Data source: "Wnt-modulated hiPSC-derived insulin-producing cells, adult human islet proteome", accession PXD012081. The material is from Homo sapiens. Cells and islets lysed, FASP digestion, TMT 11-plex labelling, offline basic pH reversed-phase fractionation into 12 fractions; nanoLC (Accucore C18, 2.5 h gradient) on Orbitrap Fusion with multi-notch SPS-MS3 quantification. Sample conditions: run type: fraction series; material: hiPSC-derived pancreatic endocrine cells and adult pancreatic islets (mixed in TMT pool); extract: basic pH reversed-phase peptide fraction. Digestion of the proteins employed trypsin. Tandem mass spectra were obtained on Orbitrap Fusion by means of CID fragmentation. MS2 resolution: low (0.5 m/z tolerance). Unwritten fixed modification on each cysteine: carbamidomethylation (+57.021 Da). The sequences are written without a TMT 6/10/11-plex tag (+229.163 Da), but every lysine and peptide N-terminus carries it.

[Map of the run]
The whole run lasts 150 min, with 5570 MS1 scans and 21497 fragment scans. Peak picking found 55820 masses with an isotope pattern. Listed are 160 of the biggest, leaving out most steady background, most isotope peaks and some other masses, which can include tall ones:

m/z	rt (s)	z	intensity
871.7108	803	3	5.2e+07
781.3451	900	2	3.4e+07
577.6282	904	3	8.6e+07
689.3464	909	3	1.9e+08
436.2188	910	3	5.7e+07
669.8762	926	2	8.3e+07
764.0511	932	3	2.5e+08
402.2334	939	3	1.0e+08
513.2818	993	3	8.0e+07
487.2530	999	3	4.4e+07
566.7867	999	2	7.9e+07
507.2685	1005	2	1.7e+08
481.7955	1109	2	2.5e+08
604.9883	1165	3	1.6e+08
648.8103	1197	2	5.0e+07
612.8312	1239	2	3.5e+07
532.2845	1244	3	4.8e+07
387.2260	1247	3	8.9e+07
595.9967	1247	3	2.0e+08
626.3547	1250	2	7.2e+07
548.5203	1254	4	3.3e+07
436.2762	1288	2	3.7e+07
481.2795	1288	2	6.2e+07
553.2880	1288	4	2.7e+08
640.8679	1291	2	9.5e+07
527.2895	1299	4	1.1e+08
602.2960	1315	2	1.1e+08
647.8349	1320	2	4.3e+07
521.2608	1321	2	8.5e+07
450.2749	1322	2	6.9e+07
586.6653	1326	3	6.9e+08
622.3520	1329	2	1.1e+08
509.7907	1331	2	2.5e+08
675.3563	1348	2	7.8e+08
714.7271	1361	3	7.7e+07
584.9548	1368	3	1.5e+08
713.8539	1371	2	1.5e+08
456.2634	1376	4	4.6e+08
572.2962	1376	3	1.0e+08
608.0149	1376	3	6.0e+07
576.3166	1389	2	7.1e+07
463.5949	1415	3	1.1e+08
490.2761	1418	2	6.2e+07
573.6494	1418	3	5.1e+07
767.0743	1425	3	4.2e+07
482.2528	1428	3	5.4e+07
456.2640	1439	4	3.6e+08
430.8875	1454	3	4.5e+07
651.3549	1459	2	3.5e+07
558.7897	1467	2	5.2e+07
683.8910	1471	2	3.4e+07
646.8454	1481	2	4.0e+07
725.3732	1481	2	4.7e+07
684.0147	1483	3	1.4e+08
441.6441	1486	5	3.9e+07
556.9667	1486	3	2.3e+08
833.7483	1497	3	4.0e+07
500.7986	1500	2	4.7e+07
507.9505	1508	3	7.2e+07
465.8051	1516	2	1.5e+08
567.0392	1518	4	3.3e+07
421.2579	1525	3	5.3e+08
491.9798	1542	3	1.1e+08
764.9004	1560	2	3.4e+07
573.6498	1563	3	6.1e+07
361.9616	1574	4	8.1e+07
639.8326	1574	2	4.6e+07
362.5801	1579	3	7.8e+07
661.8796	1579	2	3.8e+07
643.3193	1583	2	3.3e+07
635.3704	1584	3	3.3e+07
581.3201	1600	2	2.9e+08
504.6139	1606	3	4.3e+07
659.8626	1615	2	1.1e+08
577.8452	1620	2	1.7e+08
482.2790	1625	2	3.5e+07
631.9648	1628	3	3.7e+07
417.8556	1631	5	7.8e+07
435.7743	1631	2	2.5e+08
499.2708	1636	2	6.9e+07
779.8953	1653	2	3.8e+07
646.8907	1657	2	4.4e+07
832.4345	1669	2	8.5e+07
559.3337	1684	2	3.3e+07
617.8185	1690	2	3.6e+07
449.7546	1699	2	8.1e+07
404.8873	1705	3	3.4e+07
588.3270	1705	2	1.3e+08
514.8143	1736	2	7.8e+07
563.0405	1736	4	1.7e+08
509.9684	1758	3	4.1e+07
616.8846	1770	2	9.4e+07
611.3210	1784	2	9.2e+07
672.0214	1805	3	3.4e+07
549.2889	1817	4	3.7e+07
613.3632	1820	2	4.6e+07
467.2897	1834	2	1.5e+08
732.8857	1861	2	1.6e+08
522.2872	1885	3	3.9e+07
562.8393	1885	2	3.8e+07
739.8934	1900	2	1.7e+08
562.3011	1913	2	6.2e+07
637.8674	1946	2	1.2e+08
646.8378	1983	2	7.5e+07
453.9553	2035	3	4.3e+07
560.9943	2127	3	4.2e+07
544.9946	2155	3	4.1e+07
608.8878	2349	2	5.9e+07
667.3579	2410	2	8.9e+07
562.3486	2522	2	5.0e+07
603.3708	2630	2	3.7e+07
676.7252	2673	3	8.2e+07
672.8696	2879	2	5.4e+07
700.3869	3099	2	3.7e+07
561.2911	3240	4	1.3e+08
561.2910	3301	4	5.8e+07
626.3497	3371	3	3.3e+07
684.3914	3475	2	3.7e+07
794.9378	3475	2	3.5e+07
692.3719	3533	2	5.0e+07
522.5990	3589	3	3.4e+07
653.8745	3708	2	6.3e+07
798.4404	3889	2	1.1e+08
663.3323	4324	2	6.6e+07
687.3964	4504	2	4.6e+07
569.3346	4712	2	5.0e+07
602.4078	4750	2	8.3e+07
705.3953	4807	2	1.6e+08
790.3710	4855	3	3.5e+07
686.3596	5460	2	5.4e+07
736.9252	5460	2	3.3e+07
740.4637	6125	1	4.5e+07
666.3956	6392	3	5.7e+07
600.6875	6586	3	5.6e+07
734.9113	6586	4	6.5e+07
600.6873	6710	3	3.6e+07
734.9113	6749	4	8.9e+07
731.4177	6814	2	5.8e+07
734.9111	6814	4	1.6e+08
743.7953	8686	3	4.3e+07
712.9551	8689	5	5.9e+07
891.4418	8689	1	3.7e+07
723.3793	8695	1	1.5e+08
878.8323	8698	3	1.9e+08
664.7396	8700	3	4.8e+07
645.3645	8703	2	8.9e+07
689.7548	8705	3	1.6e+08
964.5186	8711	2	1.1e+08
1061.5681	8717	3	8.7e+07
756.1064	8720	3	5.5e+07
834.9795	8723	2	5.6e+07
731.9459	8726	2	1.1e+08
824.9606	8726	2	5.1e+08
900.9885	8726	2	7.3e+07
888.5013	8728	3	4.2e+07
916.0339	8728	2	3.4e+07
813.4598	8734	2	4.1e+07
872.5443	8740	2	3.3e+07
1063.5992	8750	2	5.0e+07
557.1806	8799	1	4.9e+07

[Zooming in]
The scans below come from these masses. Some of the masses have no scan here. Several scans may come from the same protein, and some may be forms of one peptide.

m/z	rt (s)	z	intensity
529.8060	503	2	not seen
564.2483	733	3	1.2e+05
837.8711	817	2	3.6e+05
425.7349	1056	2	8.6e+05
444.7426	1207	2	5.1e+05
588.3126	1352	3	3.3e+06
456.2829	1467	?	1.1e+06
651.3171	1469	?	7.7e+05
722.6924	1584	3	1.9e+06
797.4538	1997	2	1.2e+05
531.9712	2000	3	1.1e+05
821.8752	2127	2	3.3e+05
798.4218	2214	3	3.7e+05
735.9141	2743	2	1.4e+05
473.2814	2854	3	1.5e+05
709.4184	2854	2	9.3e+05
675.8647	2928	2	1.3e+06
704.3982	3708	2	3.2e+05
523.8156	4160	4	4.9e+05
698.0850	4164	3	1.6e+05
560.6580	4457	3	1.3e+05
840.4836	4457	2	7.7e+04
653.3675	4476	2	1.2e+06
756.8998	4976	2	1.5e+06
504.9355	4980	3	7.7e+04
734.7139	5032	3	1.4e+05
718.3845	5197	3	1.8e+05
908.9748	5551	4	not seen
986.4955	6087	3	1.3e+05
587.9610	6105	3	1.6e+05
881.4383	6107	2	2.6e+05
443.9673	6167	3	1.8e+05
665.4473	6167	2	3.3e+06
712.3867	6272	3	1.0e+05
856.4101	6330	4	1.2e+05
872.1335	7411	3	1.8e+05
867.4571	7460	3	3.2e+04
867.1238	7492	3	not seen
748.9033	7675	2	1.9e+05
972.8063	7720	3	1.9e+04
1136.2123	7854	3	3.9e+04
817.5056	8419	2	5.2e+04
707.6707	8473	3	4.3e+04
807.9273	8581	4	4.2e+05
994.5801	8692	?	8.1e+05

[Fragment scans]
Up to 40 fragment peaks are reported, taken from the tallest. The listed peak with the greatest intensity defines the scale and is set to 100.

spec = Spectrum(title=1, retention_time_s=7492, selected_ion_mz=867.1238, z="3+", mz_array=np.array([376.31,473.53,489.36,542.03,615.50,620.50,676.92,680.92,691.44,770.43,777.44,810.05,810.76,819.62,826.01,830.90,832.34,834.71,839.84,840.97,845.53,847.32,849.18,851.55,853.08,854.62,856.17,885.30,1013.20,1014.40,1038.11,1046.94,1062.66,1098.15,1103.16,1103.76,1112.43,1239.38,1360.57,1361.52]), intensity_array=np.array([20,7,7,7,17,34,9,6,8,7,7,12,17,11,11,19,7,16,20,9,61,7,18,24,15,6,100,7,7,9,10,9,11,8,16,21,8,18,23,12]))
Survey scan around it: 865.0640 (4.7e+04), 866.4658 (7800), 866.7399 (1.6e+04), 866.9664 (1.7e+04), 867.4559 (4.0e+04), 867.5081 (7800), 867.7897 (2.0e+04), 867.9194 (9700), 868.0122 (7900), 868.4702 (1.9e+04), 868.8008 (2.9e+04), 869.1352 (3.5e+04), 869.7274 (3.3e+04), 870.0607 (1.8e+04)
Fragment assignments: 376.31 = y(1) | 489.36 = y(2) | 691.44 = y(4) | 851.55 = y(5) | 1014.40 = y(6) | 1239.38 = y(8) | 620.50 = y(8)^2+ | 676.92 = y(9)^2+ | 770.43 = b(5) | 885.30 = b(6) | 1013.20 = b(7) | 1360.57 = b(10) | 680.92 = b(10)^2+ | 615.50 = b(9)-H2O^2+ | 1046.94 = b(16)-H2O^2+ | 849.18 = y(12)-H2O^2+ or y(12)-NH3^2+ | 1361.52 = b(10) M+1
Proposed peptide: QIEGLDQSM(+15.99)LPQYCTTIK (confidence 99%)
From: Kinase D-interacting substrate of 220 kDa (KIDINS220, Q9ULH0)

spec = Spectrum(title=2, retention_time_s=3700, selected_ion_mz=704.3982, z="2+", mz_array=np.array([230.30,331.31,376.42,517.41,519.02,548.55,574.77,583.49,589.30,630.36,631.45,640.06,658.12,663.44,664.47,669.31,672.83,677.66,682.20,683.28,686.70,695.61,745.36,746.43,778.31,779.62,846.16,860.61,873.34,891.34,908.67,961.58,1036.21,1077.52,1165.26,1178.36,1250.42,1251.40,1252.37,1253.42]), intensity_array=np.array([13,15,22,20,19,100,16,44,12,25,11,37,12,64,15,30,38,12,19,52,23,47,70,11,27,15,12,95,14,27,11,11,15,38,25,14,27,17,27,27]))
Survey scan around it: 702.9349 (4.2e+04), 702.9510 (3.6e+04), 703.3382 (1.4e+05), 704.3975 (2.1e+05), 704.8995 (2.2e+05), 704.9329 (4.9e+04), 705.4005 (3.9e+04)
Fragment assignments: 376.42 = y(1) | 548.55 = y(3) | 663.44 = y(4) | 778.31 = y(5) | 891.34 = y(6) | 1077.52 = y(7) | 331.31 = b(1) | 517.41 = b(2) | 630.36 = b(3) | 745.36 = b(4) | 860.61 = b(5) | 961.58 = b(6) | 695.61 = prec-H2O^2+ | 631.45 = b(3) M+1 | 664.47 = y(4) M+1 | 746.43 = b(4) M+1
Proposed peptide: TWLDDTAK (confidence 99%)
From: Cytoplasmic dynein 1 heavy chain 1 (DYNC1H1, Q14204)

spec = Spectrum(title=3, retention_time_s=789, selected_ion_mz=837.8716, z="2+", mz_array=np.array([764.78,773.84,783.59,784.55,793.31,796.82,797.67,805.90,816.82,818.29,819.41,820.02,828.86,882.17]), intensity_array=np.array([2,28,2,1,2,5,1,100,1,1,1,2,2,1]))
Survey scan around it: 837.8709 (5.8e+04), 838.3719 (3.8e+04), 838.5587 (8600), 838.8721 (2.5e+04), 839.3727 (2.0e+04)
Fragment assignments: 793.31 = y(6) | 828.86 = prec-H2O^2+
Proposed peptide: TTSSM(+15.99)EPNEM(+15.99)MR (confidence 30%); TTSSM(+15.99)EPNEMM(+15.99)R (confidence 25%)
These differ only in where the modification sits.
From: Serine/threonine-protein kinase MARK2 (MARK2, Q7KZI7), if the peptide is right

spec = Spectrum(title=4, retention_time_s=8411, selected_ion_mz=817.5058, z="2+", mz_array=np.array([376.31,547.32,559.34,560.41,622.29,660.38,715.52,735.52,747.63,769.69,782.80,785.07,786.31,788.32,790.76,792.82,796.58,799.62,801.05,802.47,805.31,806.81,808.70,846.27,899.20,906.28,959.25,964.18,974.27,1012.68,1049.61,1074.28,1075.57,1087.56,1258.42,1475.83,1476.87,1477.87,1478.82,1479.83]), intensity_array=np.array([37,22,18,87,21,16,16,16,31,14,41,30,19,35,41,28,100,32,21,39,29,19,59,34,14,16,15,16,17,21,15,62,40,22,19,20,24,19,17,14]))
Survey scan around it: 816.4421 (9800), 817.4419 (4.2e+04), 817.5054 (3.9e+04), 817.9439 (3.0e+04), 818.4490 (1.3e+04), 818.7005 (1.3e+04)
Fragment assignments: 376.31 = y(1) | 622.29 = y(3) | 735.52 = y(4) | 1049.61 = y(7) | 899.20 = b(6) | 1012.68 = b(7) | 1258.42 = b(9) | 808.70 = prec-H2O^2+
Proposed peptide: NQINSLLFVK (confidence 99%)
From: Sorting nexin-13 (SNX13, Q9Y5W8)

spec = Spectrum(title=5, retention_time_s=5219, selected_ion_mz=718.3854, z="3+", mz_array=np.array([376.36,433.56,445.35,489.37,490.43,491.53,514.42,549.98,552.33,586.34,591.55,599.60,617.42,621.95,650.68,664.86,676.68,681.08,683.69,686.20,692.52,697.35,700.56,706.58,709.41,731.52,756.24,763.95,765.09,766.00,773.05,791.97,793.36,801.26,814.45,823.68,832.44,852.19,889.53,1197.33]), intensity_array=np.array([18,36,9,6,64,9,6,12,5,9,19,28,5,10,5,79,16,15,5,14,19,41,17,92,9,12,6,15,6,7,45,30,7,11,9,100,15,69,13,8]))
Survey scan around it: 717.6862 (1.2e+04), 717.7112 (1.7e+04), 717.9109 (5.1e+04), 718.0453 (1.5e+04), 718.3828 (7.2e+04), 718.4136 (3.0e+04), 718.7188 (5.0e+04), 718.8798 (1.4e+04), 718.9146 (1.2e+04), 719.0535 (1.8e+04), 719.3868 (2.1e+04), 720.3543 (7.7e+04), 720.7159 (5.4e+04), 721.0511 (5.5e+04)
Fragment assignments: 376.36 = y(1) | 433.56 = y(2) | 490.43 = y(3) | 591.55 = y(4) | 692.52 = y(5) | 793.36 = y(6) | 791.97 = y(13)^2+ | 801.26 = b(5) | 514.42 = b(7)^2+ | 549.98 = b(8)^2+ | 599.60 = b(9)^2+ | 681.08 = b(10)^2+ | 731.52 = b(11)^2+ | 832.44 = b(13)^2+ | 889.53 = b(15)^2+ | 773.05 = b(12)-H2O^2+ | 823.68 = b(13)-H2O^2+ | 852.19 = b(14)-H2O^2+ | 491.53 = y(3) M+1
Proposed peptide: VIEDDPEAVYTTTGGK (confidence 99%)
From: Ephrin type-A receptor 7 (EPHA7, Q15375)

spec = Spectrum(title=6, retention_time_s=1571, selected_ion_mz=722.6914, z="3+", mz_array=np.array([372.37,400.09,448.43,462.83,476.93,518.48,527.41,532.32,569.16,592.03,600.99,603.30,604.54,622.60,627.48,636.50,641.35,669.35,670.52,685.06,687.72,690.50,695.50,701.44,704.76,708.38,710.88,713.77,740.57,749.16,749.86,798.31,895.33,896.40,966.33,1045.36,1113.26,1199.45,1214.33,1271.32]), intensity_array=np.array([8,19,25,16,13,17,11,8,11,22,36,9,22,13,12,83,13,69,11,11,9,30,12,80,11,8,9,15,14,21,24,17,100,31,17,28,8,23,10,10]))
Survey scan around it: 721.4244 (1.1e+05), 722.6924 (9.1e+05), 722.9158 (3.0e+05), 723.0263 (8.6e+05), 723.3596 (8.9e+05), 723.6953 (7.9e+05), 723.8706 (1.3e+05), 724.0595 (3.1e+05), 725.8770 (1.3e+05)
Fragment assignments: 701.44 = y(7) | 798.31 = y(8) | 895.33 = y(9) | 448.43 = y(9)^2+ | 966.33 = y(10) | 1113.26 = y(11) | 749.86 = y(14)^2+ | 532.32 = b(4) | 669.35 = b(5) | 476.93 = b(7)^2+ | 527.41 = b(8)^2+ | 600.99 = b(9)^2+ | 636.50 = b(10)^2+ | 685.06 = b(11)^2+ | 592.03 = b(9)-H2O^2+ | 641.35 = a(5) | 627.48 = b(10)-H2O^2+ or y(18)^3+ | 670.52 = b(5) M+1 | 896.40 = y(9) M+1
Proposed peptide: GTGSHPWTM(+15.99)APPPGSTPSR (confidence 99%)
From: RNA-binding protein Musashi homolog 1 (MSI1, O43347)

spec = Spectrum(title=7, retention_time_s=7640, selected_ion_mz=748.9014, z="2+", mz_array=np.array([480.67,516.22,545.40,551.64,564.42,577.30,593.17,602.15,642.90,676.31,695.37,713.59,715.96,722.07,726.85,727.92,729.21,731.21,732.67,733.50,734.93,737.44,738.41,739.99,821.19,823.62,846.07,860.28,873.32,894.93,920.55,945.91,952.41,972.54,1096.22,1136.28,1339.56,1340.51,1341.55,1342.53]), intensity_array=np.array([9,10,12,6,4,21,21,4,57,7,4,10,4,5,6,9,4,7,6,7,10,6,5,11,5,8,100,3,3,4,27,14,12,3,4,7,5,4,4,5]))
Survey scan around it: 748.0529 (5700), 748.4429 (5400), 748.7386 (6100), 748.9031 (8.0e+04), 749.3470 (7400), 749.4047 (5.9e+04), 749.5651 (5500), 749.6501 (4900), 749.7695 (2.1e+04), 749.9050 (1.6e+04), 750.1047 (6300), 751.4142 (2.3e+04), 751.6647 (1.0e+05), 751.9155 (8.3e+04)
Fragment assignments: 545.40 = y(5) | 920.55 = y(8) | 577.30 = b(3) | 676.31 = b(4) | 823.62 = b(5) | 952.41 = b(6) | 739.99 = prec-H2O^2+
Proposed peptide: MTDVFEGSIIR (confidence 99%)
From: Exosome RNA helicase MTR4 (MTREX, P42285)

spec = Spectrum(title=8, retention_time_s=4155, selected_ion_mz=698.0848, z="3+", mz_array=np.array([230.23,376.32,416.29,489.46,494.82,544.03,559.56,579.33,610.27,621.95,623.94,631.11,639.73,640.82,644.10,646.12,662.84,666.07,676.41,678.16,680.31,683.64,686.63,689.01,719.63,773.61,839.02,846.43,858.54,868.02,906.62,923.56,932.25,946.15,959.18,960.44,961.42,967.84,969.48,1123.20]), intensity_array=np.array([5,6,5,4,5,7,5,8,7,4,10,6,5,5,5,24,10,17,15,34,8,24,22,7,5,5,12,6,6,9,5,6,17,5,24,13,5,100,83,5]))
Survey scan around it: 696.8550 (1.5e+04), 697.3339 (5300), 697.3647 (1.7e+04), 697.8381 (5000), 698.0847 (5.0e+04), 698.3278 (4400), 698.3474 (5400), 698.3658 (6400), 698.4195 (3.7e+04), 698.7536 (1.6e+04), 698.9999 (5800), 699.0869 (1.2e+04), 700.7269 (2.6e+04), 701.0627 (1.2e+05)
Fragment assignments: 376.32 = y(1) | 846.43 = y(3) | 631.11 = y(6)^2+ | 773.61 = y(9)^2+ | 839.02 = y(10)^2+ | 416.29 = b(2) | 494.82 = b(7)^2+ | 559.56 = b(8)^2+ | 623.94 = b(9)^2+ | 680.31 = b(10)^2+ | 621.95 = y(6)-H2O^2+
Proposed peptide: GEMTALREELKK (confidence 99%)
From: Cytoplasmic dynein 1 heavy chain 1 (DYNC1H1, Q14204)

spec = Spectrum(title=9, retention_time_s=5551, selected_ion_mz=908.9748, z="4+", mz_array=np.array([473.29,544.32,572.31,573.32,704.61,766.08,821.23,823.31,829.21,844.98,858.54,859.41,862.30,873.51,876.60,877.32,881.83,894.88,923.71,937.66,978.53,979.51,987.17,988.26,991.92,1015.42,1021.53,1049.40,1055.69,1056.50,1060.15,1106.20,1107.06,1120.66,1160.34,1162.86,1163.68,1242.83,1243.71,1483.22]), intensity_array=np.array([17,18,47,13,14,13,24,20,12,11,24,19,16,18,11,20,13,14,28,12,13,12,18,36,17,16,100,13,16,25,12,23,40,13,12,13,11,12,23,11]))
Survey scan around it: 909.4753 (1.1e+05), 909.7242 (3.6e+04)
Fragment assignments: 766.08 = y(12)^2+ | 923.71 = y(15)^2+ | 1056.50 = y(17)^2+ | 704.61 = y(17)^3+ | 1107.06 = y(18)^2+ | 829.21 = y(20)^3+ | 862.30 = y(21)^3+ | 937.66 = y(23)^3+ | 1483.22 = y(25)^2+ | 1021.53 = y(26)^3+ | 473.29 = b(2) | 572.31 = b(3) | 823.31 = b(6) | 1049.40 = b(8) | 894.88 = b(14)^2+ | 544.32 = a(3) | 978.53 = b(16)-H2O^2+ or y(16)-H2O^2+ | 1120.66 = a(9) or b(27)^3+ | 573.32 = b(3) M+1
Proposed peptide: ENVPPGPEVCITHQEGEKISANENSLAVR (confidence 99%)
From: LIM domain and actin-binding protein 1 (LIMA1, Q9UHB6)

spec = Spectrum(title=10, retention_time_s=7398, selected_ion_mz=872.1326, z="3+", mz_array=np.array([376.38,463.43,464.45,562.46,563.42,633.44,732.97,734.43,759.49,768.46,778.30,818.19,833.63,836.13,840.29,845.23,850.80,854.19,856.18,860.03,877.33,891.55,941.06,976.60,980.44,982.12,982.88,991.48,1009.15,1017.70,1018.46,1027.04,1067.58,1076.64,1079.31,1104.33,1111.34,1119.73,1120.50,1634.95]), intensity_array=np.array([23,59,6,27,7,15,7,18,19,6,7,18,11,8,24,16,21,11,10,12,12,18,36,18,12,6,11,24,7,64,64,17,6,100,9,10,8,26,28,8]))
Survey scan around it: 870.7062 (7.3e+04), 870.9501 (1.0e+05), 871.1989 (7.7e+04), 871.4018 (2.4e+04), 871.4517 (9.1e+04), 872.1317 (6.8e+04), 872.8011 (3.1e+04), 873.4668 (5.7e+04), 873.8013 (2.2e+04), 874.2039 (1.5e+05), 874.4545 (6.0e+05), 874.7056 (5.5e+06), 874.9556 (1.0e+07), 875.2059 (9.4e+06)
Fragment assignments: 376.38 = y(1) | 463.43 = y(2) | 562.46 = y(3) | 633.44 = y(4) | 734.43 = y(5) | 833.63 = y(6) | 980.44 = y(7) | 1119.73 = y(21)^2+ | 778.30 = b(6) | 877.33 = b(7) | 976.60 = b(8) | 732.97 = b(13)^2+ | 768.46 = b(14)^2+ | 1634.95 = b(15) | 818.19 = b(15)^2+ | 891.55 = b(16)^2+ | 941.06 = b(17)^2+ | 991.48 = b(18)^2+ | 1076.64 = b(20)^2+ | 1120.50 = b(21)^2+ | 759.49 = b(14)-H2O^2+ | 1067.58 = b(20)-H2O^2+ | 1027.04 = b(19)^2+ or y(19)^2+ | 464.45 = y(2) M+1
Proposed peptide: FADGSAVVQSGDTAVM(+15.99)VTAVSK (confidence 99%)
From: Polyribonucleotide nucleotidyltransferase 1, mitochondrial (PNPT1, Q8TCS8)

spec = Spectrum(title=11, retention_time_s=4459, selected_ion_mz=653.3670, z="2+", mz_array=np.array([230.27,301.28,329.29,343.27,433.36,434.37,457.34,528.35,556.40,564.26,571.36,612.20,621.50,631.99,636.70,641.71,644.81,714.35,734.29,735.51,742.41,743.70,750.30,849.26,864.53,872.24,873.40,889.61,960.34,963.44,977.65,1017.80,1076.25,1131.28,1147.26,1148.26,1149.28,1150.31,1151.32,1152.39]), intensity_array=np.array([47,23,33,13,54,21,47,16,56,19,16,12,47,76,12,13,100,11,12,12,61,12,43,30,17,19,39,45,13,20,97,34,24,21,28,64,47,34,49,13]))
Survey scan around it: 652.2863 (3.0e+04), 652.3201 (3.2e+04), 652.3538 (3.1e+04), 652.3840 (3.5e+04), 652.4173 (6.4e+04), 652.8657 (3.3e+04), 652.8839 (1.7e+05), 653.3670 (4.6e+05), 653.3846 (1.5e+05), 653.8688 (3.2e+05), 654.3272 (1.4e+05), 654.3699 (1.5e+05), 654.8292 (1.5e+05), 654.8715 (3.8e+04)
Fragment assignments: 564.26 = y(4) | 750.30 = y(5) | 849.26 = y(6) | 977.65 = y(7) | 329.29 = b(1) | 457.34 = b(2) | 556.40 = b(3) | 742.41 = b(4) | 889.61 = b(5) | 1017.80 = b(6) | 301.28 = a(1) | 528.35 = a(3) | 644.81 = prec-H2O^2+
Proposed peptide: VQVWFQNR (confidence 99%)
From: Homeobox protein ESX1 (ESX1, Q8N693) (or a close relative)

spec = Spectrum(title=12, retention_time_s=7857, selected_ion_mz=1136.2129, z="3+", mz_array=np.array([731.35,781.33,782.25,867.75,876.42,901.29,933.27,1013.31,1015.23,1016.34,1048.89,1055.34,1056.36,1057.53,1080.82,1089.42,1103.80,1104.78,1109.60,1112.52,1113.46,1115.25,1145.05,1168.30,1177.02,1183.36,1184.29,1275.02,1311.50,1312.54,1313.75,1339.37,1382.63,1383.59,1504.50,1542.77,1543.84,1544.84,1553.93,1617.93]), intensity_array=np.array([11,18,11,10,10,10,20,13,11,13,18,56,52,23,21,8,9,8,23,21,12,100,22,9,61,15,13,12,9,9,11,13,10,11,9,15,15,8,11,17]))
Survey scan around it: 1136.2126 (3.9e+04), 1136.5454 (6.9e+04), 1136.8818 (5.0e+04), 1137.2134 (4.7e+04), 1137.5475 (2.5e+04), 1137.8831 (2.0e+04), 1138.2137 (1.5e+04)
Fragment assignments: 731.35 = y(6) | 1055.34 = y(9) | 1183.36 = y(10) | 1311.50 = y(11) | 1382.63 = y(12) | 1542.77 = y(13) | 1313.75 = y(23)^2+ | 781.33 = b(4) | 1015.23 = b(6) | 876.42 = b(13)^2+ | 933.27 = b(14)^2+ | 1013.31 = b(15)^2+ | 1048.89 = b(16)^2+ | 1112.52 = b(17)^2+ | 1177.02 = b(18)^2+ | 1275.02 = b(20)^2+ | 1543.84 = b(25)-H2O^2+ | 782.25 = b(4) M+1 | 1184.29 = y(10) M+1 | 1312.54 = y(11) M+1
Proposed peptide: FEFQPHMGDM(+15.99)ASQLCAQQPVQSELVQR (confidence 50%); FEFQPHM(+15.99)GDMASQLCAQQPVQSELVQR (confidence 40%)
These differ only in where the modification sits.
From: SLIT-ROBO Rho GTPase-activating protein 2 (SRGAP2, O75044) (or a close relative)

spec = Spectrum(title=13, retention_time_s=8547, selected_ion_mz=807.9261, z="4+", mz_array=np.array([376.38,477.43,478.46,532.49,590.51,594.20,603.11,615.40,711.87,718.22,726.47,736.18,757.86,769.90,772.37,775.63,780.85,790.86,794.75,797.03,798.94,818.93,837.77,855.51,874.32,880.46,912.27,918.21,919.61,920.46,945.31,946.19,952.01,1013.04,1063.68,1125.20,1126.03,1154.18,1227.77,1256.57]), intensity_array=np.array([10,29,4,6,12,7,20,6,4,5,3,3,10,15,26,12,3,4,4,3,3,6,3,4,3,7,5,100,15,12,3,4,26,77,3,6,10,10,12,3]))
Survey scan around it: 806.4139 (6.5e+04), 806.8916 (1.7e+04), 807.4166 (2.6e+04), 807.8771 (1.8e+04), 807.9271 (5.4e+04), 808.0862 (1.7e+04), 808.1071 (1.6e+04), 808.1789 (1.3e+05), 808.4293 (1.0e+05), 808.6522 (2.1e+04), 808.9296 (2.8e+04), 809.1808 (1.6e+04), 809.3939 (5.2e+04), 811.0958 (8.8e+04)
Fragment assignments: 376.38 = y(1) | 477.43 = y(2) | 590.51 = y(3) | 775.63 = y(5) | 603.11 = y(9)^2+ | 1063.68 = b(5) | 532.49 = b(5)^2+ | 726.47 = b(8)^2+ | 855.51 = b(10)^2+ | 1013.04 = b(12)^2+ | 1126.03 = b(14)^2+ | 1154.18 = b(15)^2+ | 1227.77 = b(16)^2+ | 478.46 = y(2) M+1
Proposed peptide: TYPKDPYQEEEWPQGFGQLTK (confidence 99%)
From: Lysosomal acid phosphatase (ACP2, P11117)

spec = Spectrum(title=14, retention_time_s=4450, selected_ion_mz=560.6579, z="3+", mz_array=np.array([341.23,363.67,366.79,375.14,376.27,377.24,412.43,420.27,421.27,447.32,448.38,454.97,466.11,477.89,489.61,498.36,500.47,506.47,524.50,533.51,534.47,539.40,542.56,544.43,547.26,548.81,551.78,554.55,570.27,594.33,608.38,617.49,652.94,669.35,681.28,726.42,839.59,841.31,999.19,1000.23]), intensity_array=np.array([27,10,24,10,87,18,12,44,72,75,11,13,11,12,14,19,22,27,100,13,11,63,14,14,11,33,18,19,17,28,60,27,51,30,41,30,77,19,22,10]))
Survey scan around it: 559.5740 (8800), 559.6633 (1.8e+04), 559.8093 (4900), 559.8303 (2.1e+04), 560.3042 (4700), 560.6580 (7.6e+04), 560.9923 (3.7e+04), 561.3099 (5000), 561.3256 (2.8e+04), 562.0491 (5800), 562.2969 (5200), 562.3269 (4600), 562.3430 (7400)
Fragment assignments: 376.27 = y(1) | 447.32 = y(2) | 594.33 = y(3) | 681.28 = y(4) | 341.23 = y(4)^2+ | 841.31 = y(5) | 421.27 = y(5)^2+ | 477.89 = y(6)^2+ | 506.47 = y(7)^2+ | 570.27 = b(3) | 669.35 = b(4) | 726.42 = b(5) | 363.67 = b(5)^2+ | 839.59 = b(6) | 420.27 = b(6)^2+ | 500.47 = b(7)^2+ | 617.49 = b(9)^2+ | 652.94 = b(10)^2+ | 608.38 = b(9)-H2O^2+ | 377.24 = y(1) M+1 | 448.38 = y(2) M+1
Proposed peptide: QIVVGICSM(+15.99)AK (confidence 99%)
From: Inositol hexakisphosphate and diphosphoinositol-pentakisphosphate kinase 2 (PPIP5K2, O43314)

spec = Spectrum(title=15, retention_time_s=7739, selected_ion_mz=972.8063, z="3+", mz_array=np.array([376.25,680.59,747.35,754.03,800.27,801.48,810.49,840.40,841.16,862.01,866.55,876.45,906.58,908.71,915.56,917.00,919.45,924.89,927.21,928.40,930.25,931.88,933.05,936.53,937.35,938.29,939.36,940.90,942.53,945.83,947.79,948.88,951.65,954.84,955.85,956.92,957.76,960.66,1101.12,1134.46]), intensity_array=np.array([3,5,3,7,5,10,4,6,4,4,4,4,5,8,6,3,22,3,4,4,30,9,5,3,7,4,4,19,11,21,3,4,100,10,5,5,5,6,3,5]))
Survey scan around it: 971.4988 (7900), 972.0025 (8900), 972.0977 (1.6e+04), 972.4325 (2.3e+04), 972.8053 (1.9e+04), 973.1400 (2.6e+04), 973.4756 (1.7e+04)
Fragment assignments: 376.25 = y(1) | 747.35 = y(4) | 876.45 = y(5) | 680.59 = b(10)^2+ | 754.03 = b(11)^2+ | 810.49 = b(12)^2+ | 801.48 = b(12)-H2O^2+ | 954.84 = y(13)-H2O^2+ or y(13)-NH3^2+
Proposed peptide: AVEIFTTCAHM(+15.99)ICNM(+15.99)EELEK (confidence 90%)
From: Importin-9 (IPO9, Q96P70)

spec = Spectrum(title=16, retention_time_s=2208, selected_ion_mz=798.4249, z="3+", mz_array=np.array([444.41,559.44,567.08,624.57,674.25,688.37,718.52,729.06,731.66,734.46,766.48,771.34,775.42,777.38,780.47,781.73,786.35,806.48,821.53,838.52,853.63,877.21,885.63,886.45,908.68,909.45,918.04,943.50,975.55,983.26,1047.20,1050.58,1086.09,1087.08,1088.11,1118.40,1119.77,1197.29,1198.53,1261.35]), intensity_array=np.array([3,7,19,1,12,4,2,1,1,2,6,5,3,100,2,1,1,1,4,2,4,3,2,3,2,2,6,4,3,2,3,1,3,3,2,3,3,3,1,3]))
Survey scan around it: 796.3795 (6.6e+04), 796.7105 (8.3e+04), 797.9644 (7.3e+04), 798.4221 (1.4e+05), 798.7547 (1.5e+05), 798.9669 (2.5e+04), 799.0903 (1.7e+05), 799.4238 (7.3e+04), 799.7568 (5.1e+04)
Fragment assignments: 718.52 = y(5) | 775.42 = y(6) | 567.08 = y(7)^2+ | 674.25 = y(9)^2+ | 853.63 = y(12)^2+ | 918.04 = y(13)^2+ | 975.55 = y(14)^2+ | 444.41 = b(2) | 559.44 = b(3) | 688.37 = b(4)
Proposed peptide: VDDEPM(+15.99)DVDKGPGSTK (confidence 99%)
From: Protein Red (IK, Q13123)

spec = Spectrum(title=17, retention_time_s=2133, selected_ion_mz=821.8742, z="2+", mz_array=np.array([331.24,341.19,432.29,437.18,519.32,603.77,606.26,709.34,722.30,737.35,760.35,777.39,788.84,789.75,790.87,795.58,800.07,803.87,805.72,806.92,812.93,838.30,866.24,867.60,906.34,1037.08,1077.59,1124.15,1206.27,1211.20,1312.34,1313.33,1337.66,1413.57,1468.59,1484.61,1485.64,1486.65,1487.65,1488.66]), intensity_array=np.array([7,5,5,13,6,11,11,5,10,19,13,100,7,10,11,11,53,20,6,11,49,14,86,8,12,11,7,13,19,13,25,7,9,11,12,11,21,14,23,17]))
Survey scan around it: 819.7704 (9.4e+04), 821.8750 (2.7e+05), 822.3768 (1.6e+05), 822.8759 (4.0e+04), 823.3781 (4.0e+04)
Fragment assignments: 437.18 = y(3) | 777.39 = y(6) | 906.34 = y(7) | 1124.15 = y(9) | 1211.20 = y(10) | 1312.34 = y(11) | 331.24 = b(1) | 432.29 = b(2) | 519.32 = b(3) | 606.26 = b(4) | 737.35 = b(5) | 866.24 = b(6) | 1077.59 = b(8) | 1206.27 = b(9) | 1337.66 = b(10) | 1468.59 = b(11) | 760.35 = y(6)-NH3 | 709.34 = a(5) | 838.30 = a(6) | 812.93 = prec-H2O^2+ | 1313.33 = y(11) M+1
Proposed peptide: TTSSMEPNEMMR (confidence 99%)
From: Serine/threonine-protein kinase MARK2 (MARK2, Q7KZI7)

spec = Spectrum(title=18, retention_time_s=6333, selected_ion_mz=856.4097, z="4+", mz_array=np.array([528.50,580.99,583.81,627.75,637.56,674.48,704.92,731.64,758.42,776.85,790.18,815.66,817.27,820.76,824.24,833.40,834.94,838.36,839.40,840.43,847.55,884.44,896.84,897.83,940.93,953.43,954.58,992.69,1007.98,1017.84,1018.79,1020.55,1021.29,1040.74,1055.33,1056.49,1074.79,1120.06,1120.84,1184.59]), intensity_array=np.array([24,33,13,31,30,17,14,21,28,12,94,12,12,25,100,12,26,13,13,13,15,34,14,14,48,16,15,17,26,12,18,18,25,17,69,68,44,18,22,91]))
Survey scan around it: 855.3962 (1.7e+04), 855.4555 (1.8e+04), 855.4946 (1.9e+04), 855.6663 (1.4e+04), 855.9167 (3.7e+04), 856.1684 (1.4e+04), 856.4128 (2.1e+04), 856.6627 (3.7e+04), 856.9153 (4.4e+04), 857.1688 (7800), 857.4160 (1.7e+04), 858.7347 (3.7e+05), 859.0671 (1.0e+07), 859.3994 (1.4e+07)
Fragment assignments: 731.64 = y(6) | 1055.33 = y(9) | 528.50 = y(9)^2+ | 776.85 = b(11)^2+ | 884.44 = b(13)^2+ | 940.93 = b(14)^2+ | 1021.29 = b(15)^2+ | 1120.84 = b(17)^2+ | 1184.59 = b(18)^2+
Proposed peptide: FEFQPHM(+15.99)GDM(+15.99)ASQLCAQQPVQSELVQR (confidence 90%)
From: SLIT-ROBO Rho GTPase-activating protein 2 (SRGAP2, O75044) (or a close relative)

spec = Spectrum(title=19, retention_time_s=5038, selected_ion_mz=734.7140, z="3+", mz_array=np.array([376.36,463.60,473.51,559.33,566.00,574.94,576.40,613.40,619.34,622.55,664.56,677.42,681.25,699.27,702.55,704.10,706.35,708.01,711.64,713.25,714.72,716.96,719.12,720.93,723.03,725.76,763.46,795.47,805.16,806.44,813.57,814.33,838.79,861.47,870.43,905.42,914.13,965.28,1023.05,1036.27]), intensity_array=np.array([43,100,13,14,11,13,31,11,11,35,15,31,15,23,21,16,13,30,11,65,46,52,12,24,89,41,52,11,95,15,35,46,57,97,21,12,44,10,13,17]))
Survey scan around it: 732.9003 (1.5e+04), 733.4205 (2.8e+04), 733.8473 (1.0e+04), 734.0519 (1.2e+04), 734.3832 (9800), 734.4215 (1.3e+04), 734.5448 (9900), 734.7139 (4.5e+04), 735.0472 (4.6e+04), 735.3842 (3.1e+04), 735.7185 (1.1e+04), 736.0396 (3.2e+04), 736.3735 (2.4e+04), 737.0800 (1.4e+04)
Fragment assignments: 376.36 = y(1) | 576.40 = y(3) | 677.42 = y(4) | 619.34 = y(9)^2+ | 559.33 = b(3) | 706.35 = b(4) | 965.28 = b(6) | 763.46 = b(11)^2+ | 814.33 = b(12)^2+ | 870.43 = b(13)^2+ | 914.13 = b(14)^2+ | 574.94 = y(8)-H2O^2+ | 861.47 = b(13)-H2O^2+ | 699.27 = b(10)^2+ or y(10)^2+
Proposed peptide: ETVFVCASCNQTLSK (confidence 99%)
From: Protrudin (ZFYVE27, Q5T4F4)

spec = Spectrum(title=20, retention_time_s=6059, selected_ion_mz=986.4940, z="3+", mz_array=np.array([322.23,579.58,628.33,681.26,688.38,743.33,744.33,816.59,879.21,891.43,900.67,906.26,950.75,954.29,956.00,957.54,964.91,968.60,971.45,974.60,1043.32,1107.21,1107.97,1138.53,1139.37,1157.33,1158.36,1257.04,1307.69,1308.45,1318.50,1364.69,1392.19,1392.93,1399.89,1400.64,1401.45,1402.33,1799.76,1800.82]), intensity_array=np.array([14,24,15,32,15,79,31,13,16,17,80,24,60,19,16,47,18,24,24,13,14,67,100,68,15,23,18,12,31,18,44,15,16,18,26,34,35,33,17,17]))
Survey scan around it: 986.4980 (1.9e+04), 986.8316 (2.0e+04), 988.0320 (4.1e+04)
Fragment assignments: 322.23 = y(2) | 681.26 = y(5) | 816.59 = y(11)^2+ | 1799.76 = y(13) | 900.67 = y(13)^2+ | 957.54 = y(14)^2+ | 1107.97 = y(16)^2+ | 1257.04 = y(19)^2+ | 1307.69 = y(20)^2+ | 628.33 = b(4) | 743.33 = b(5) | 906.26 = b(6) | 1043.32 = b(7) | 1157.33 = b(8) | 579.58 = b(8)^2+ | 1138.53 = b(16)^2+ | 1318.50 = b(19)^2+ | 879.21 = b(19)^3+ | 891.43 = y(13)-H2O^2+ | 1364.69 = b(11)-H2O | 744.33 = b(5) M+1 | 1158.36 = b(8) M+1 | 1800.82 = y(13) M+1
Proposed peptide: LTALDYHNPAGFNCKDETEFR selected as M+1 (confidence 98%)
From: RNA transcription, translation and transport factor protein (RTRAF, Q9Y224)

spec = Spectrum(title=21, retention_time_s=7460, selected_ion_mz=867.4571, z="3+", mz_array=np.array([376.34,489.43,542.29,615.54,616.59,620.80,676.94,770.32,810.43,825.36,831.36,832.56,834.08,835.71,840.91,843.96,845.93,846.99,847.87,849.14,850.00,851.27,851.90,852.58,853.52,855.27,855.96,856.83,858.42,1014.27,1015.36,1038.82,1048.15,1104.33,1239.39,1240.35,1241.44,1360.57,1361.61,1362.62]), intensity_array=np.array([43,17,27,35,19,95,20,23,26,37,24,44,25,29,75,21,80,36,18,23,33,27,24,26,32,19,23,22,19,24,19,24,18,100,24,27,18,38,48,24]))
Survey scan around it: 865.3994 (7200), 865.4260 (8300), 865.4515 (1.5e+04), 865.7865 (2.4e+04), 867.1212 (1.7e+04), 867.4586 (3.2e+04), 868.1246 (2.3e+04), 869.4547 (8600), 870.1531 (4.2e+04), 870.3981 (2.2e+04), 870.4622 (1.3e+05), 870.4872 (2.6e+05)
Fragment assignments: 376.34 = y(1) | 489.43 = y(2) | 851.27 = y(5) | 1014.27 = y(6) | 1239.39 = y(8) | 676.94 = y(9)^2+ | 858.42 = y(12)^2+ | 770.32 = b(5) | 1360.57 = b(10) | 615.54 = b(9)-H2O^2+ | 1015.36 = y(6) M+1
Proposed peptide: QIEGLDQSM(+15.99)LPQYCTTIK selected as M+1 (confidence 80%)
From: Kinase D-interacting substrate of 220 kDa (KIDINS220, Q9ULH0), if the peptide is right

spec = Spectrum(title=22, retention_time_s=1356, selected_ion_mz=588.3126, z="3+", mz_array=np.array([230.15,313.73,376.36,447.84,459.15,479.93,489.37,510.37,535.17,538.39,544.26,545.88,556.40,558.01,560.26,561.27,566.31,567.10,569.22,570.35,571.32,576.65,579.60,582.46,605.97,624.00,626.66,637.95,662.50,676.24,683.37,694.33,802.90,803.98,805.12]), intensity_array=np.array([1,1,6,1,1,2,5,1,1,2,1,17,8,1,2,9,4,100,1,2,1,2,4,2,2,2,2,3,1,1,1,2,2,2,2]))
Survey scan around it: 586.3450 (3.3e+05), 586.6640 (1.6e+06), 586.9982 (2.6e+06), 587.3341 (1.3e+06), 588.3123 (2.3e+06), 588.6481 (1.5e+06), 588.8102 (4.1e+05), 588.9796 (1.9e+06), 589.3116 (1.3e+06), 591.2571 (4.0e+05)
Fragment assignments: 376.36 = y(1) | 489.37 = y(2) | 637.95 = b(9)^2+ | 582.46 = prec-H2O^3+
Proposed peptide: AM(+15.99)VEEM(+15.99)QGHLK (confidence 90%)
From: Transducin beta-like protein 2 (TBL2, Q9Y4P3)

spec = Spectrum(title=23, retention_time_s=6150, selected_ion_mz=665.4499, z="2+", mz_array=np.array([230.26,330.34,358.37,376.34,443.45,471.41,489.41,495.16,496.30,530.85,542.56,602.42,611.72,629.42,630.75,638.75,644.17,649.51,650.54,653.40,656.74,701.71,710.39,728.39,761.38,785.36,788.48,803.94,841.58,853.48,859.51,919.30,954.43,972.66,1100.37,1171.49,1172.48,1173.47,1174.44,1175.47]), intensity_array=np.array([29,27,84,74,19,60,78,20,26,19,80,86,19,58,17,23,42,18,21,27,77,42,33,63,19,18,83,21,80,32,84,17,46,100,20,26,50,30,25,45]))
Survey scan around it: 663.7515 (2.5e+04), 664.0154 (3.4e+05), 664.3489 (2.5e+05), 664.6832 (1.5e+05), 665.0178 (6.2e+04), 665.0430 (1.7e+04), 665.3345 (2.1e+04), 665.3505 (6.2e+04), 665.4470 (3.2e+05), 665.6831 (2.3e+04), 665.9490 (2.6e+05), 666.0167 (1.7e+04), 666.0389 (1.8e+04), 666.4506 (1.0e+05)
Fragment assignments: 376.34 = y(1) | 489.41 = y(2) | 602.42 = y(3) | 701.71 = y(4) | 788.48 = y(5) | 859.51 = y(6) | 972.66 = y(7) | 358.37 = b(1) | 471.41 = b(2) | 542.56 = b(3) | 629.42 = b(4) | 728.39 = b(5) | 841.58 = b(6) | 710.39 = b(5)-H2O | 330.34 = a(1) | 443.45 = a(2) | 656.74 = prec-H2O^2+
Proposed peptide: QLASVILK (confidence 99%)
From: Importin-9 (IPO9, Q96P70)

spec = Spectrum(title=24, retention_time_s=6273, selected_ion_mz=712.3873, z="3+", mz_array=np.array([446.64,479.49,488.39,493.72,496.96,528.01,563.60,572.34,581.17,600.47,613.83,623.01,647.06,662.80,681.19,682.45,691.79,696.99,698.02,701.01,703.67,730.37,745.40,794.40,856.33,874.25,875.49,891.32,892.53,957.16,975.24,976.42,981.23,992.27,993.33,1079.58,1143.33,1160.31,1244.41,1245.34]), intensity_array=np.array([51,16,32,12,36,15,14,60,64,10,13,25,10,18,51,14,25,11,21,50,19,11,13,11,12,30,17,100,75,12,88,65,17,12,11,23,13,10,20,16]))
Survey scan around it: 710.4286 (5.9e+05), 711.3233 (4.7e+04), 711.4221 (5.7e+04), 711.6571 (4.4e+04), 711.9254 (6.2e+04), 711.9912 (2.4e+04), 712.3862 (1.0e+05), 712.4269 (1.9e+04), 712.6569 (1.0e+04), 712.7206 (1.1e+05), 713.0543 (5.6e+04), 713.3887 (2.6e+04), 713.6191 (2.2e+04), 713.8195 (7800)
Fragment assignments: 681.19 = y(6) | 794.40 = y(7) | 891.32 = y(8) | 446.64 = y(8)^2+ | 992.27 = y(9) | 496.96 = y(9)^2+ | 581.17 = y(11)^2+ | 874.25 = b(5) | 975.24 = b(6) | 1143.33 = b(8) | 572.34 = b(8)^2+ | 1244.41 = b(9) | 981.23 = b(16)^2+ | 613.83 = b(9)-H2O^2+ | 856.33 = b(14)^2+ or b(5)-H2O | 976.42 = b(6) M+1 | 1245.34 = b(9) M+1
Proposed peptide: LWSEETPATPIGQAIHR (confidence 99%)
From: Cytoplasmic dynein 1 heavy chain 1 (DYNC1H1, Q14204)

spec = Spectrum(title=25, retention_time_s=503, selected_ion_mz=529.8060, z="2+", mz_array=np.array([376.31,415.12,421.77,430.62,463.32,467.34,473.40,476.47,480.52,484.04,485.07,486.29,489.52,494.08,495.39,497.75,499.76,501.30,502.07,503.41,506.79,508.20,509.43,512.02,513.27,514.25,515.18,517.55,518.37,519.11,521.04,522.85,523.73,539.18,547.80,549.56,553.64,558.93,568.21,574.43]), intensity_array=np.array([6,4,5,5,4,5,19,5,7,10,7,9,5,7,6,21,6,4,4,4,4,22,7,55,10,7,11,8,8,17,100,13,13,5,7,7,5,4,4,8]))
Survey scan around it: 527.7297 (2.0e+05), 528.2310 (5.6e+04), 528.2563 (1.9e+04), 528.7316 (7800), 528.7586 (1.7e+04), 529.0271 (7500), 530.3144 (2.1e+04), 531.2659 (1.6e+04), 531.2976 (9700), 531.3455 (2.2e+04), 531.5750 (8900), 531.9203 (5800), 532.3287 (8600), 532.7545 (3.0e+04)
Fragment assignments: no assignments
Proposed peptide: not identified

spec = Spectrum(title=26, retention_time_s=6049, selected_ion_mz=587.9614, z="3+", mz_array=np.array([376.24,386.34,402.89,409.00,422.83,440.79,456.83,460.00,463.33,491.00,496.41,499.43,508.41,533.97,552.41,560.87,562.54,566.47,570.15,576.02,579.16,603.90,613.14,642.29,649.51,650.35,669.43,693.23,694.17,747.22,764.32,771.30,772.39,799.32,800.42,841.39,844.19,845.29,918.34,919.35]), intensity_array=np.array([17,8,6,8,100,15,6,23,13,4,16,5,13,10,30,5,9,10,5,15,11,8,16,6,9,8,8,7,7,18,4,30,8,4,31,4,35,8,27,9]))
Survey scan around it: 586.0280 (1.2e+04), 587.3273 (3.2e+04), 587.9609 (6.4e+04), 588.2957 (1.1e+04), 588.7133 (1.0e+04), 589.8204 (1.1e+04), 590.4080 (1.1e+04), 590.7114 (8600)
Fragment assignments: 747.22 = y(6) | 844.19 = y(7) | 422.83 = y(7)^2+ | 496.41 = y(8)^2+ | 560.87 = y(9)^2+ | 642.29 = b(4) | 771.30 = b(5) | 386.34 = b(5)^2+ | 918.34 = b(6) | 460.00 = b(6)^2+ | 508.41 = b(7)^2+ | 772.39 = b(5) M+1 | 845.29 = y(7) M+1 | 919.35 = b(6) M+1
Proposed peptide: DPTVEFPPDLCSR (confidence 90%)
From: Cytoplasmic dynein 1 heavy chain 1 (DYNC1H1, Q14204)

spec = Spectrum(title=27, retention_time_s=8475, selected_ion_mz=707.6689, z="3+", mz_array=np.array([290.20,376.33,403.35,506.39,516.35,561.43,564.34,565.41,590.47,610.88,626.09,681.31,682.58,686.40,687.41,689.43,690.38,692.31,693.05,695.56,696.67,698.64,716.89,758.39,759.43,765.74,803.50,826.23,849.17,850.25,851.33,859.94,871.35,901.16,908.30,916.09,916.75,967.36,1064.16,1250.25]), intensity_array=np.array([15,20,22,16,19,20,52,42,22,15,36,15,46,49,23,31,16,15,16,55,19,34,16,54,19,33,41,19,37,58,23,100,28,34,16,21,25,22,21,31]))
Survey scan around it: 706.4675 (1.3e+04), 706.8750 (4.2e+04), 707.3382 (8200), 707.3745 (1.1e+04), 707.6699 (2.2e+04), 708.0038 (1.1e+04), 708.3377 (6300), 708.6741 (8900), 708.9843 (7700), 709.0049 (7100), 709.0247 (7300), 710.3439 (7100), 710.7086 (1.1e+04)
Fragment assignments: 290.20 = y(2) | 516.35 = y(4) | 758.39 = y(6) | 871.35 = y(7) | 610.88 = y(10)^2+ | 901.16 = b(5) | 1064.16 = b(6) | 561.43 = b(7)^2+ | 1250.25 = b(8) | 626.09 = b(8)^2+ | 682.58 = b(9)^2+ | 803.50 = b(11)^2+ | 859.94 = b(12)^2+ | 916.75 = b(13)^2+ | 759.43 = y(6) M+1
Proposed peptide: YDDYDYGEINQLLDR (confidence 99%)
From: Sestrin-1 (SESN1, Q9Y6P5)

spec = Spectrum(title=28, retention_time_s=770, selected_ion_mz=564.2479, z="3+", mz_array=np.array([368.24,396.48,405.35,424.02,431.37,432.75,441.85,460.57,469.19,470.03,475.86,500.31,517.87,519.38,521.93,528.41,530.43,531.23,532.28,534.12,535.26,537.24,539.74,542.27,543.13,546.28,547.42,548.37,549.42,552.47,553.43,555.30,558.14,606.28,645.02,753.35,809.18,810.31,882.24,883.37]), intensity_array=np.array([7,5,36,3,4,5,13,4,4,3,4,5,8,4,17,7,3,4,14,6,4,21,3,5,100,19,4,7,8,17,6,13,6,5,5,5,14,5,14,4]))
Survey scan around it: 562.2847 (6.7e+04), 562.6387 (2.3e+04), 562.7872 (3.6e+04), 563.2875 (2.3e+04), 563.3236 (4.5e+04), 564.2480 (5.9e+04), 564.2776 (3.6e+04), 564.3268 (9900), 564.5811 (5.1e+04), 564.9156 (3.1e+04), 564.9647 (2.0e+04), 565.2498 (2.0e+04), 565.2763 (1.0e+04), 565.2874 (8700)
Fragment assignments: 469.19 = y(3) | 809.18 = y(6) | 405.35 = y(6)^2+ | 543.13 = y(8)^2+ | 519.38 = b(3) | 606.28 = b(4) | 753.35 = b(5) | 882.24 = b(6) | 441.85 = b(6)^2+ | 810.31 = y(6) M+1 | 883.37 = b(6) M+1
Proposed peptide: TTSSM(+15.99)EPNEM(+31.99)MR (confidence 50%); TTSSM(+15.99)EPNEMM(+31.99)R (confidence 35%)
These differ only in where the modification sits.
From: Serine/threonine-protein kinase MARK2 (MARK2, Q7KZI7)

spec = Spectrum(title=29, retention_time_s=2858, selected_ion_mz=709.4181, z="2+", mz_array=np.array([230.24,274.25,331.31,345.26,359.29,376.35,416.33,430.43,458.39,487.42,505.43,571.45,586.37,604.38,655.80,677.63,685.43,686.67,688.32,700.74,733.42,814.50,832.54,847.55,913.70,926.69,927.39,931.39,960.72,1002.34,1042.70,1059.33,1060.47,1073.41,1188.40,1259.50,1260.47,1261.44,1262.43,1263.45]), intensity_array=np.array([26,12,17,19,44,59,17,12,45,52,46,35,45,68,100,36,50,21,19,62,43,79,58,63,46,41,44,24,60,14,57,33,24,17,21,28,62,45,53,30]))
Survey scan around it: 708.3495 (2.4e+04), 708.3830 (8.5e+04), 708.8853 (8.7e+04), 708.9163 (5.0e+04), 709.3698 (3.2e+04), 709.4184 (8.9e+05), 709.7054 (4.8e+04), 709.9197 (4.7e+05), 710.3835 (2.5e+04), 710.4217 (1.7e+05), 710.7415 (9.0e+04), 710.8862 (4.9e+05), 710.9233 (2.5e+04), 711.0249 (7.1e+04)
Fragment assignments: 376.35 = y(1) | 505.43 = y(2) | 604.38 = y(3) | 733.42 = y(4) | 832.54 = y(5) | 345.26 = b(1) | 416.33 = b(2) | 487.42 = b(3) | 586.37 = b(4) | 685.43 = b(5) | 814.50 = b(6) | 913.70 = b(7) | 1042.70 = b(8) | 700.74 = prec-H2O^2+
Proposed peptide: DAAVVEVEK (confidence 90%); EVINEVEK (confidence 5%)
Another sequence also explains some of the peaks.
From: Protein sidekick-2 (SDK2, Q58EX2)

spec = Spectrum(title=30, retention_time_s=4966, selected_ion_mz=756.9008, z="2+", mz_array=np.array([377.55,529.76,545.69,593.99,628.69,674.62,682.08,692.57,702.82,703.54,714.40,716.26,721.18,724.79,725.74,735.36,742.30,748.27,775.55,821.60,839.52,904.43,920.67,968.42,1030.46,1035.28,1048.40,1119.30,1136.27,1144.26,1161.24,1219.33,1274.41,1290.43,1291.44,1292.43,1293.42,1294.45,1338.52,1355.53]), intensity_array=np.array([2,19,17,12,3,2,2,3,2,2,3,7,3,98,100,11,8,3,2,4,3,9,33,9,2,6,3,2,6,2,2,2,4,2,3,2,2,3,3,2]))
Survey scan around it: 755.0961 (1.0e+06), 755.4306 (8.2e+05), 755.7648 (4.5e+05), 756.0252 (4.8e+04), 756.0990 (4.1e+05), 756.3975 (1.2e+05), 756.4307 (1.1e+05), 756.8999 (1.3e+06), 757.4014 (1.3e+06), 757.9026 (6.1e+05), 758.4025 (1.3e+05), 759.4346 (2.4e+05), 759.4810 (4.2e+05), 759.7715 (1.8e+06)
Relative to scan 7, the neutral mass is about 16.00 Da heavier. Shared peaks include that scan's y(5) and y(8). Moved by the same mass: scan 7's b(4) to 692.57, b(5) to 839.52, b(6) to 968.42.
Fragment assignments: 545.69 = y(5) | 920.67 = y(8) | 692.57 = b(4) | 839.52 = b(5) | 968.42 = b(6)
Proposed peptide: M(+15.99)TDVFEGSIIR (confidence 99%)
From: Exosome RNA helicase MTR4 (MTREX, P42285)

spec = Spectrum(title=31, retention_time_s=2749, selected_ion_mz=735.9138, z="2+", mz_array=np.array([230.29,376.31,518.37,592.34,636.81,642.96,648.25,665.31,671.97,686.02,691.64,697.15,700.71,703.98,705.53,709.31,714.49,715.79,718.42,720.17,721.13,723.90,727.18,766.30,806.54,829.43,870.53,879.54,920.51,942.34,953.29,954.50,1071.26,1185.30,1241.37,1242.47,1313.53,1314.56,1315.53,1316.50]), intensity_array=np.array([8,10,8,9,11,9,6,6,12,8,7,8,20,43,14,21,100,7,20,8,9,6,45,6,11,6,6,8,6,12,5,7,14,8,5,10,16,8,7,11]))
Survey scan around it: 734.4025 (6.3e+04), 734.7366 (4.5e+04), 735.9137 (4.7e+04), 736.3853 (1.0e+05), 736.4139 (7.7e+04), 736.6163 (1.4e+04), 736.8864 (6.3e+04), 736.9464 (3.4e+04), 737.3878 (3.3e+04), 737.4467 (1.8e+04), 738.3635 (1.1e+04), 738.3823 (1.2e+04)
Fragment assignments: 592.34 = y(3) | 705.53 = y(4) | 806.54 = y(5) | 518.37 = b(3) | 665.31 = b(4) | 766.30 = b(5) | 879.54 = b(6) | 648.25 = b(4)-NH3 | 376.31 = y(1) or a(2) | 727.18 = prec-H2O^2+
Proposed peptide: SSNFTLSEK (confidence 99%)
From: Fibrinogen silencer-binding protein (FSBP, O95073)

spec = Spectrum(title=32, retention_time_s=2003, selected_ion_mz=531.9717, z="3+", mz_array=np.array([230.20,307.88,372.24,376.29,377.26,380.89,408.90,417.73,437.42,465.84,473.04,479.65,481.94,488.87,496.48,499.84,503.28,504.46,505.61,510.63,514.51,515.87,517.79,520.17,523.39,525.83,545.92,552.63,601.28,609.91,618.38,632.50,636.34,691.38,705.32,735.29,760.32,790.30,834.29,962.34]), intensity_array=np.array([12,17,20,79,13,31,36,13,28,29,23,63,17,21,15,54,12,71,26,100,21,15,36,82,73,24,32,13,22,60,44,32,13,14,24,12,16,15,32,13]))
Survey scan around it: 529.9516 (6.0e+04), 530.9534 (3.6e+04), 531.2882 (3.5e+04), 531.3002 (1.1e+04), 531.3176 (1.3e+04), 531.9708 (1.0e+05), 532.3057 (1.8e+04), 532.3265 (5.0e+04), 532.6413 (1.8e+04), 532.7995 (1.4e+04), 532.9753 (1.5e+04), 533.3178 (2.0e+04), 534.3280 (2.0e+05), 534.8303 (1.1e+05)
Fragment assignments: 376.29 = y(1) | 504.46 = y(2) | 632.50 = y(3) | 760.32 = y(4) | 380.89 = y(4)^2+ | 488.87 = y(6)^2+ | 372.24 = b(2) | 618.38 = b(4) | 705.32 = b(5) | 834.29 = b(6) | 417.73 = b(6)^2+ | 962.34 = b(7) | 481.94 = b(7)^2+ | 545.92 = b(8)^2+ | 609.91 = b(9)^2+ | 408.90 = b(6)-H2O^2+ | 473.04 = b(7)-H2O^2+ | 377.26 = y(1) M+1 | 505.61 = y(2) M+1
Proposed peptide: AAFVSEQQQK (confidence 99%)
From: Integrin alpha-3 (ITGA3, P26006)

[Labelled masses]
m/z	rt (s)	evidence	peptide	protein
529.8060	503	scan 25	no label	-
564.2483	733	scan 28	TTSSM(+15.99)EPNEM(+31.99)MR (site uncertain)	MARK2
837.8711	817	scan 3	TTSSM(+15.99)EPNEM(+15.99)MR (only a guess)	MARK2, if the peptide is right
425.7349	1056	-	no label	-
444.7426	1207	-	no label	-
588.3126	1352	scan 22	AM(+15.99)VEEM(+15.99)QGHLK	TBL2
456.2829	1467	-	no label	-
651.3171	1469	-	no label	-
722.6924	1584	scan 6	GTGSHPWTM(+15.99)APPPGSTPSR	MSI1
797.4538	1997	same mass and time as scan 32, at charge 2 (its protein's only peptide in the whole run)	AAFVSEQQQK	ITGA3 (rests on one peptide)
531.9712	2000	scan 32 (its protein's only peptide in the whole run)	AAFVSEQQQK	ITGA3 (rests on one peptide)
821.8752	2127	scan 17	TTSSMEPNEMMR	MARK2
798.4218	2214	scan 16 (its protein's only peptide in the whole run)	VDDEPM(+15.99)DVDKGPGSTK	IK (rests on one peptide)
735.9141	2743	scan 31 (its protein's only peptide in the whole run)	SSNFTLSEK	FSBP (rests on one peptide)
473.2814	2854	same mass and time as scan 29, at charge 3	DAAVVEVEK	SDK2
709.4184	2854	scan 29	DAAVVEVEK	SDK2
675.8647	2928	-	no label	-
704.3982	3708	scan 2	TWLDDTAK	DYNC1H1
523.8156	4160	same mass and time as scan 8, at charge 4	GEMTALREELKK	DYNC1H1
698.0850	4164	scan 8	GEMTALREELKK	DYNC1H1
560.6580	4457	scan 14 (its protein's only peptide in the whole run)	QIVVGICSM(+15.99)AK	PPIP5K2 (rests on one peptide)
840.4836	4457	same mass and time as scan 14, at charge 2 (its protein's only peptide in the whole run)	QIVVGICSM(+15.99)AK	PPIP5K2 (rests on one peptide)
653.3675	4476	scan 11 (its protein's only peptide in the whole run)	VQVWFQNR	ESX1 (or a close relative) (rests on one peptide)
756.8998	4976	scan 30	M(+15.99)TDVFEGSIIR	MTREX
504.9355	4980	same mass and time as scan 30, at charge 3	M(+15.99)TDVFEGSIIR	MTREX
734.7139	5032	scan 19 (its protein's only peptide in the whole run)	ETVFVCASCNQTLSK	ZFYVE27 (rests on one peptide)
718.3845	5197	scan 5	VIEDDPEAVYTTTGGK	EPHA7
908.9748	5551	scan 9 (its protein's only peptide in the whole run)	ENVPPGPEVCITHQEGEKISANENSLAVR	LIMA1 (rests on one peptide)
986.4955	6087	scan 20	LTALDYHNPAGFNCKDETEFR selected as M+1	RTRAF
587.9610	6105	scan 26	DPTVEFPPDLCSR	DYNC1H1
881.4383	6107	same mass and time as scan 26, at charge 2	DPTVEFPPDLCSR	DYNC1H1
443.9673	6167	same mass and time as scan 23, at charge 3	QLASVILK	IPO9
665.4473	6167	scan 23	QLASVILK	IPO9
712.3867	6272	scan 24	LWSEETPATPIGQAIHR	DYNC1H1
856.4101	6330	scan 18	FEFQPHM(+15.99)GDM(+15.99)ASQLCAQQPVQSELVQR	SRGAP2 (or a close relative)
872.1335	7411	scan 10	FADGSAVVQSGDTAVM(+15.99)VTAVSK	PNPT1
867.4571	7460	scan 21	QIEGLDQSM(+15.99)LPQYCTTIK selected as M+1 (uncertain)	KIDINS220, if the peptide is right
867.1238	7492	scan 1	QIEGLDQSM(+15.99)LPQYCTTIK	KIDINS220
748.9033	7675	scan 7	MTDVFEGSIIR	MTREX
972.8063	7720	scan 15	AVEIFTTCAHM(+15.99)ICNM(+15.99)EELEK	IPO9
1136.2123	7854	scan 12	FEFQPHMGDM(+15.99)ASQLCAQQPVQSELVQR (site uncertain)	SRGAP2 (or a close relative)
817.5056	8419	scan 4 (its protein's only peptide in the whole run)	NQINSLLFVK	SNX13 (rests on one peptide)
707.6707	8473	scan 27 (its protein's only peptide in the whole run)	YDDYDYGEINQLLDR	SESN1 (rests on one peptide)
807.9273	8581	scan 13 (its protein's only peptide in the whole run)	TYPKDPYQEEEWPQGFGQLTK	ACP2 (rests on one peptide)
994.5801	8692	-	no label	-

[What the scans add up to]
- Scans 2, 8, 24 and 26: 4 peptides of Cytoplasmic dynein 1 heavy chain 1 (DYNC1H1, Q14204). These scans cover residues 2173-2184, 3683-3695, 3973-3989 and 4221-4228 of its 4646 residues.
- Scans 15 and 23: 2 peptides of Importin-9 (IPO9, Q96P70). These scans cover residues 75-82 and 211-230 of its 1041 residues.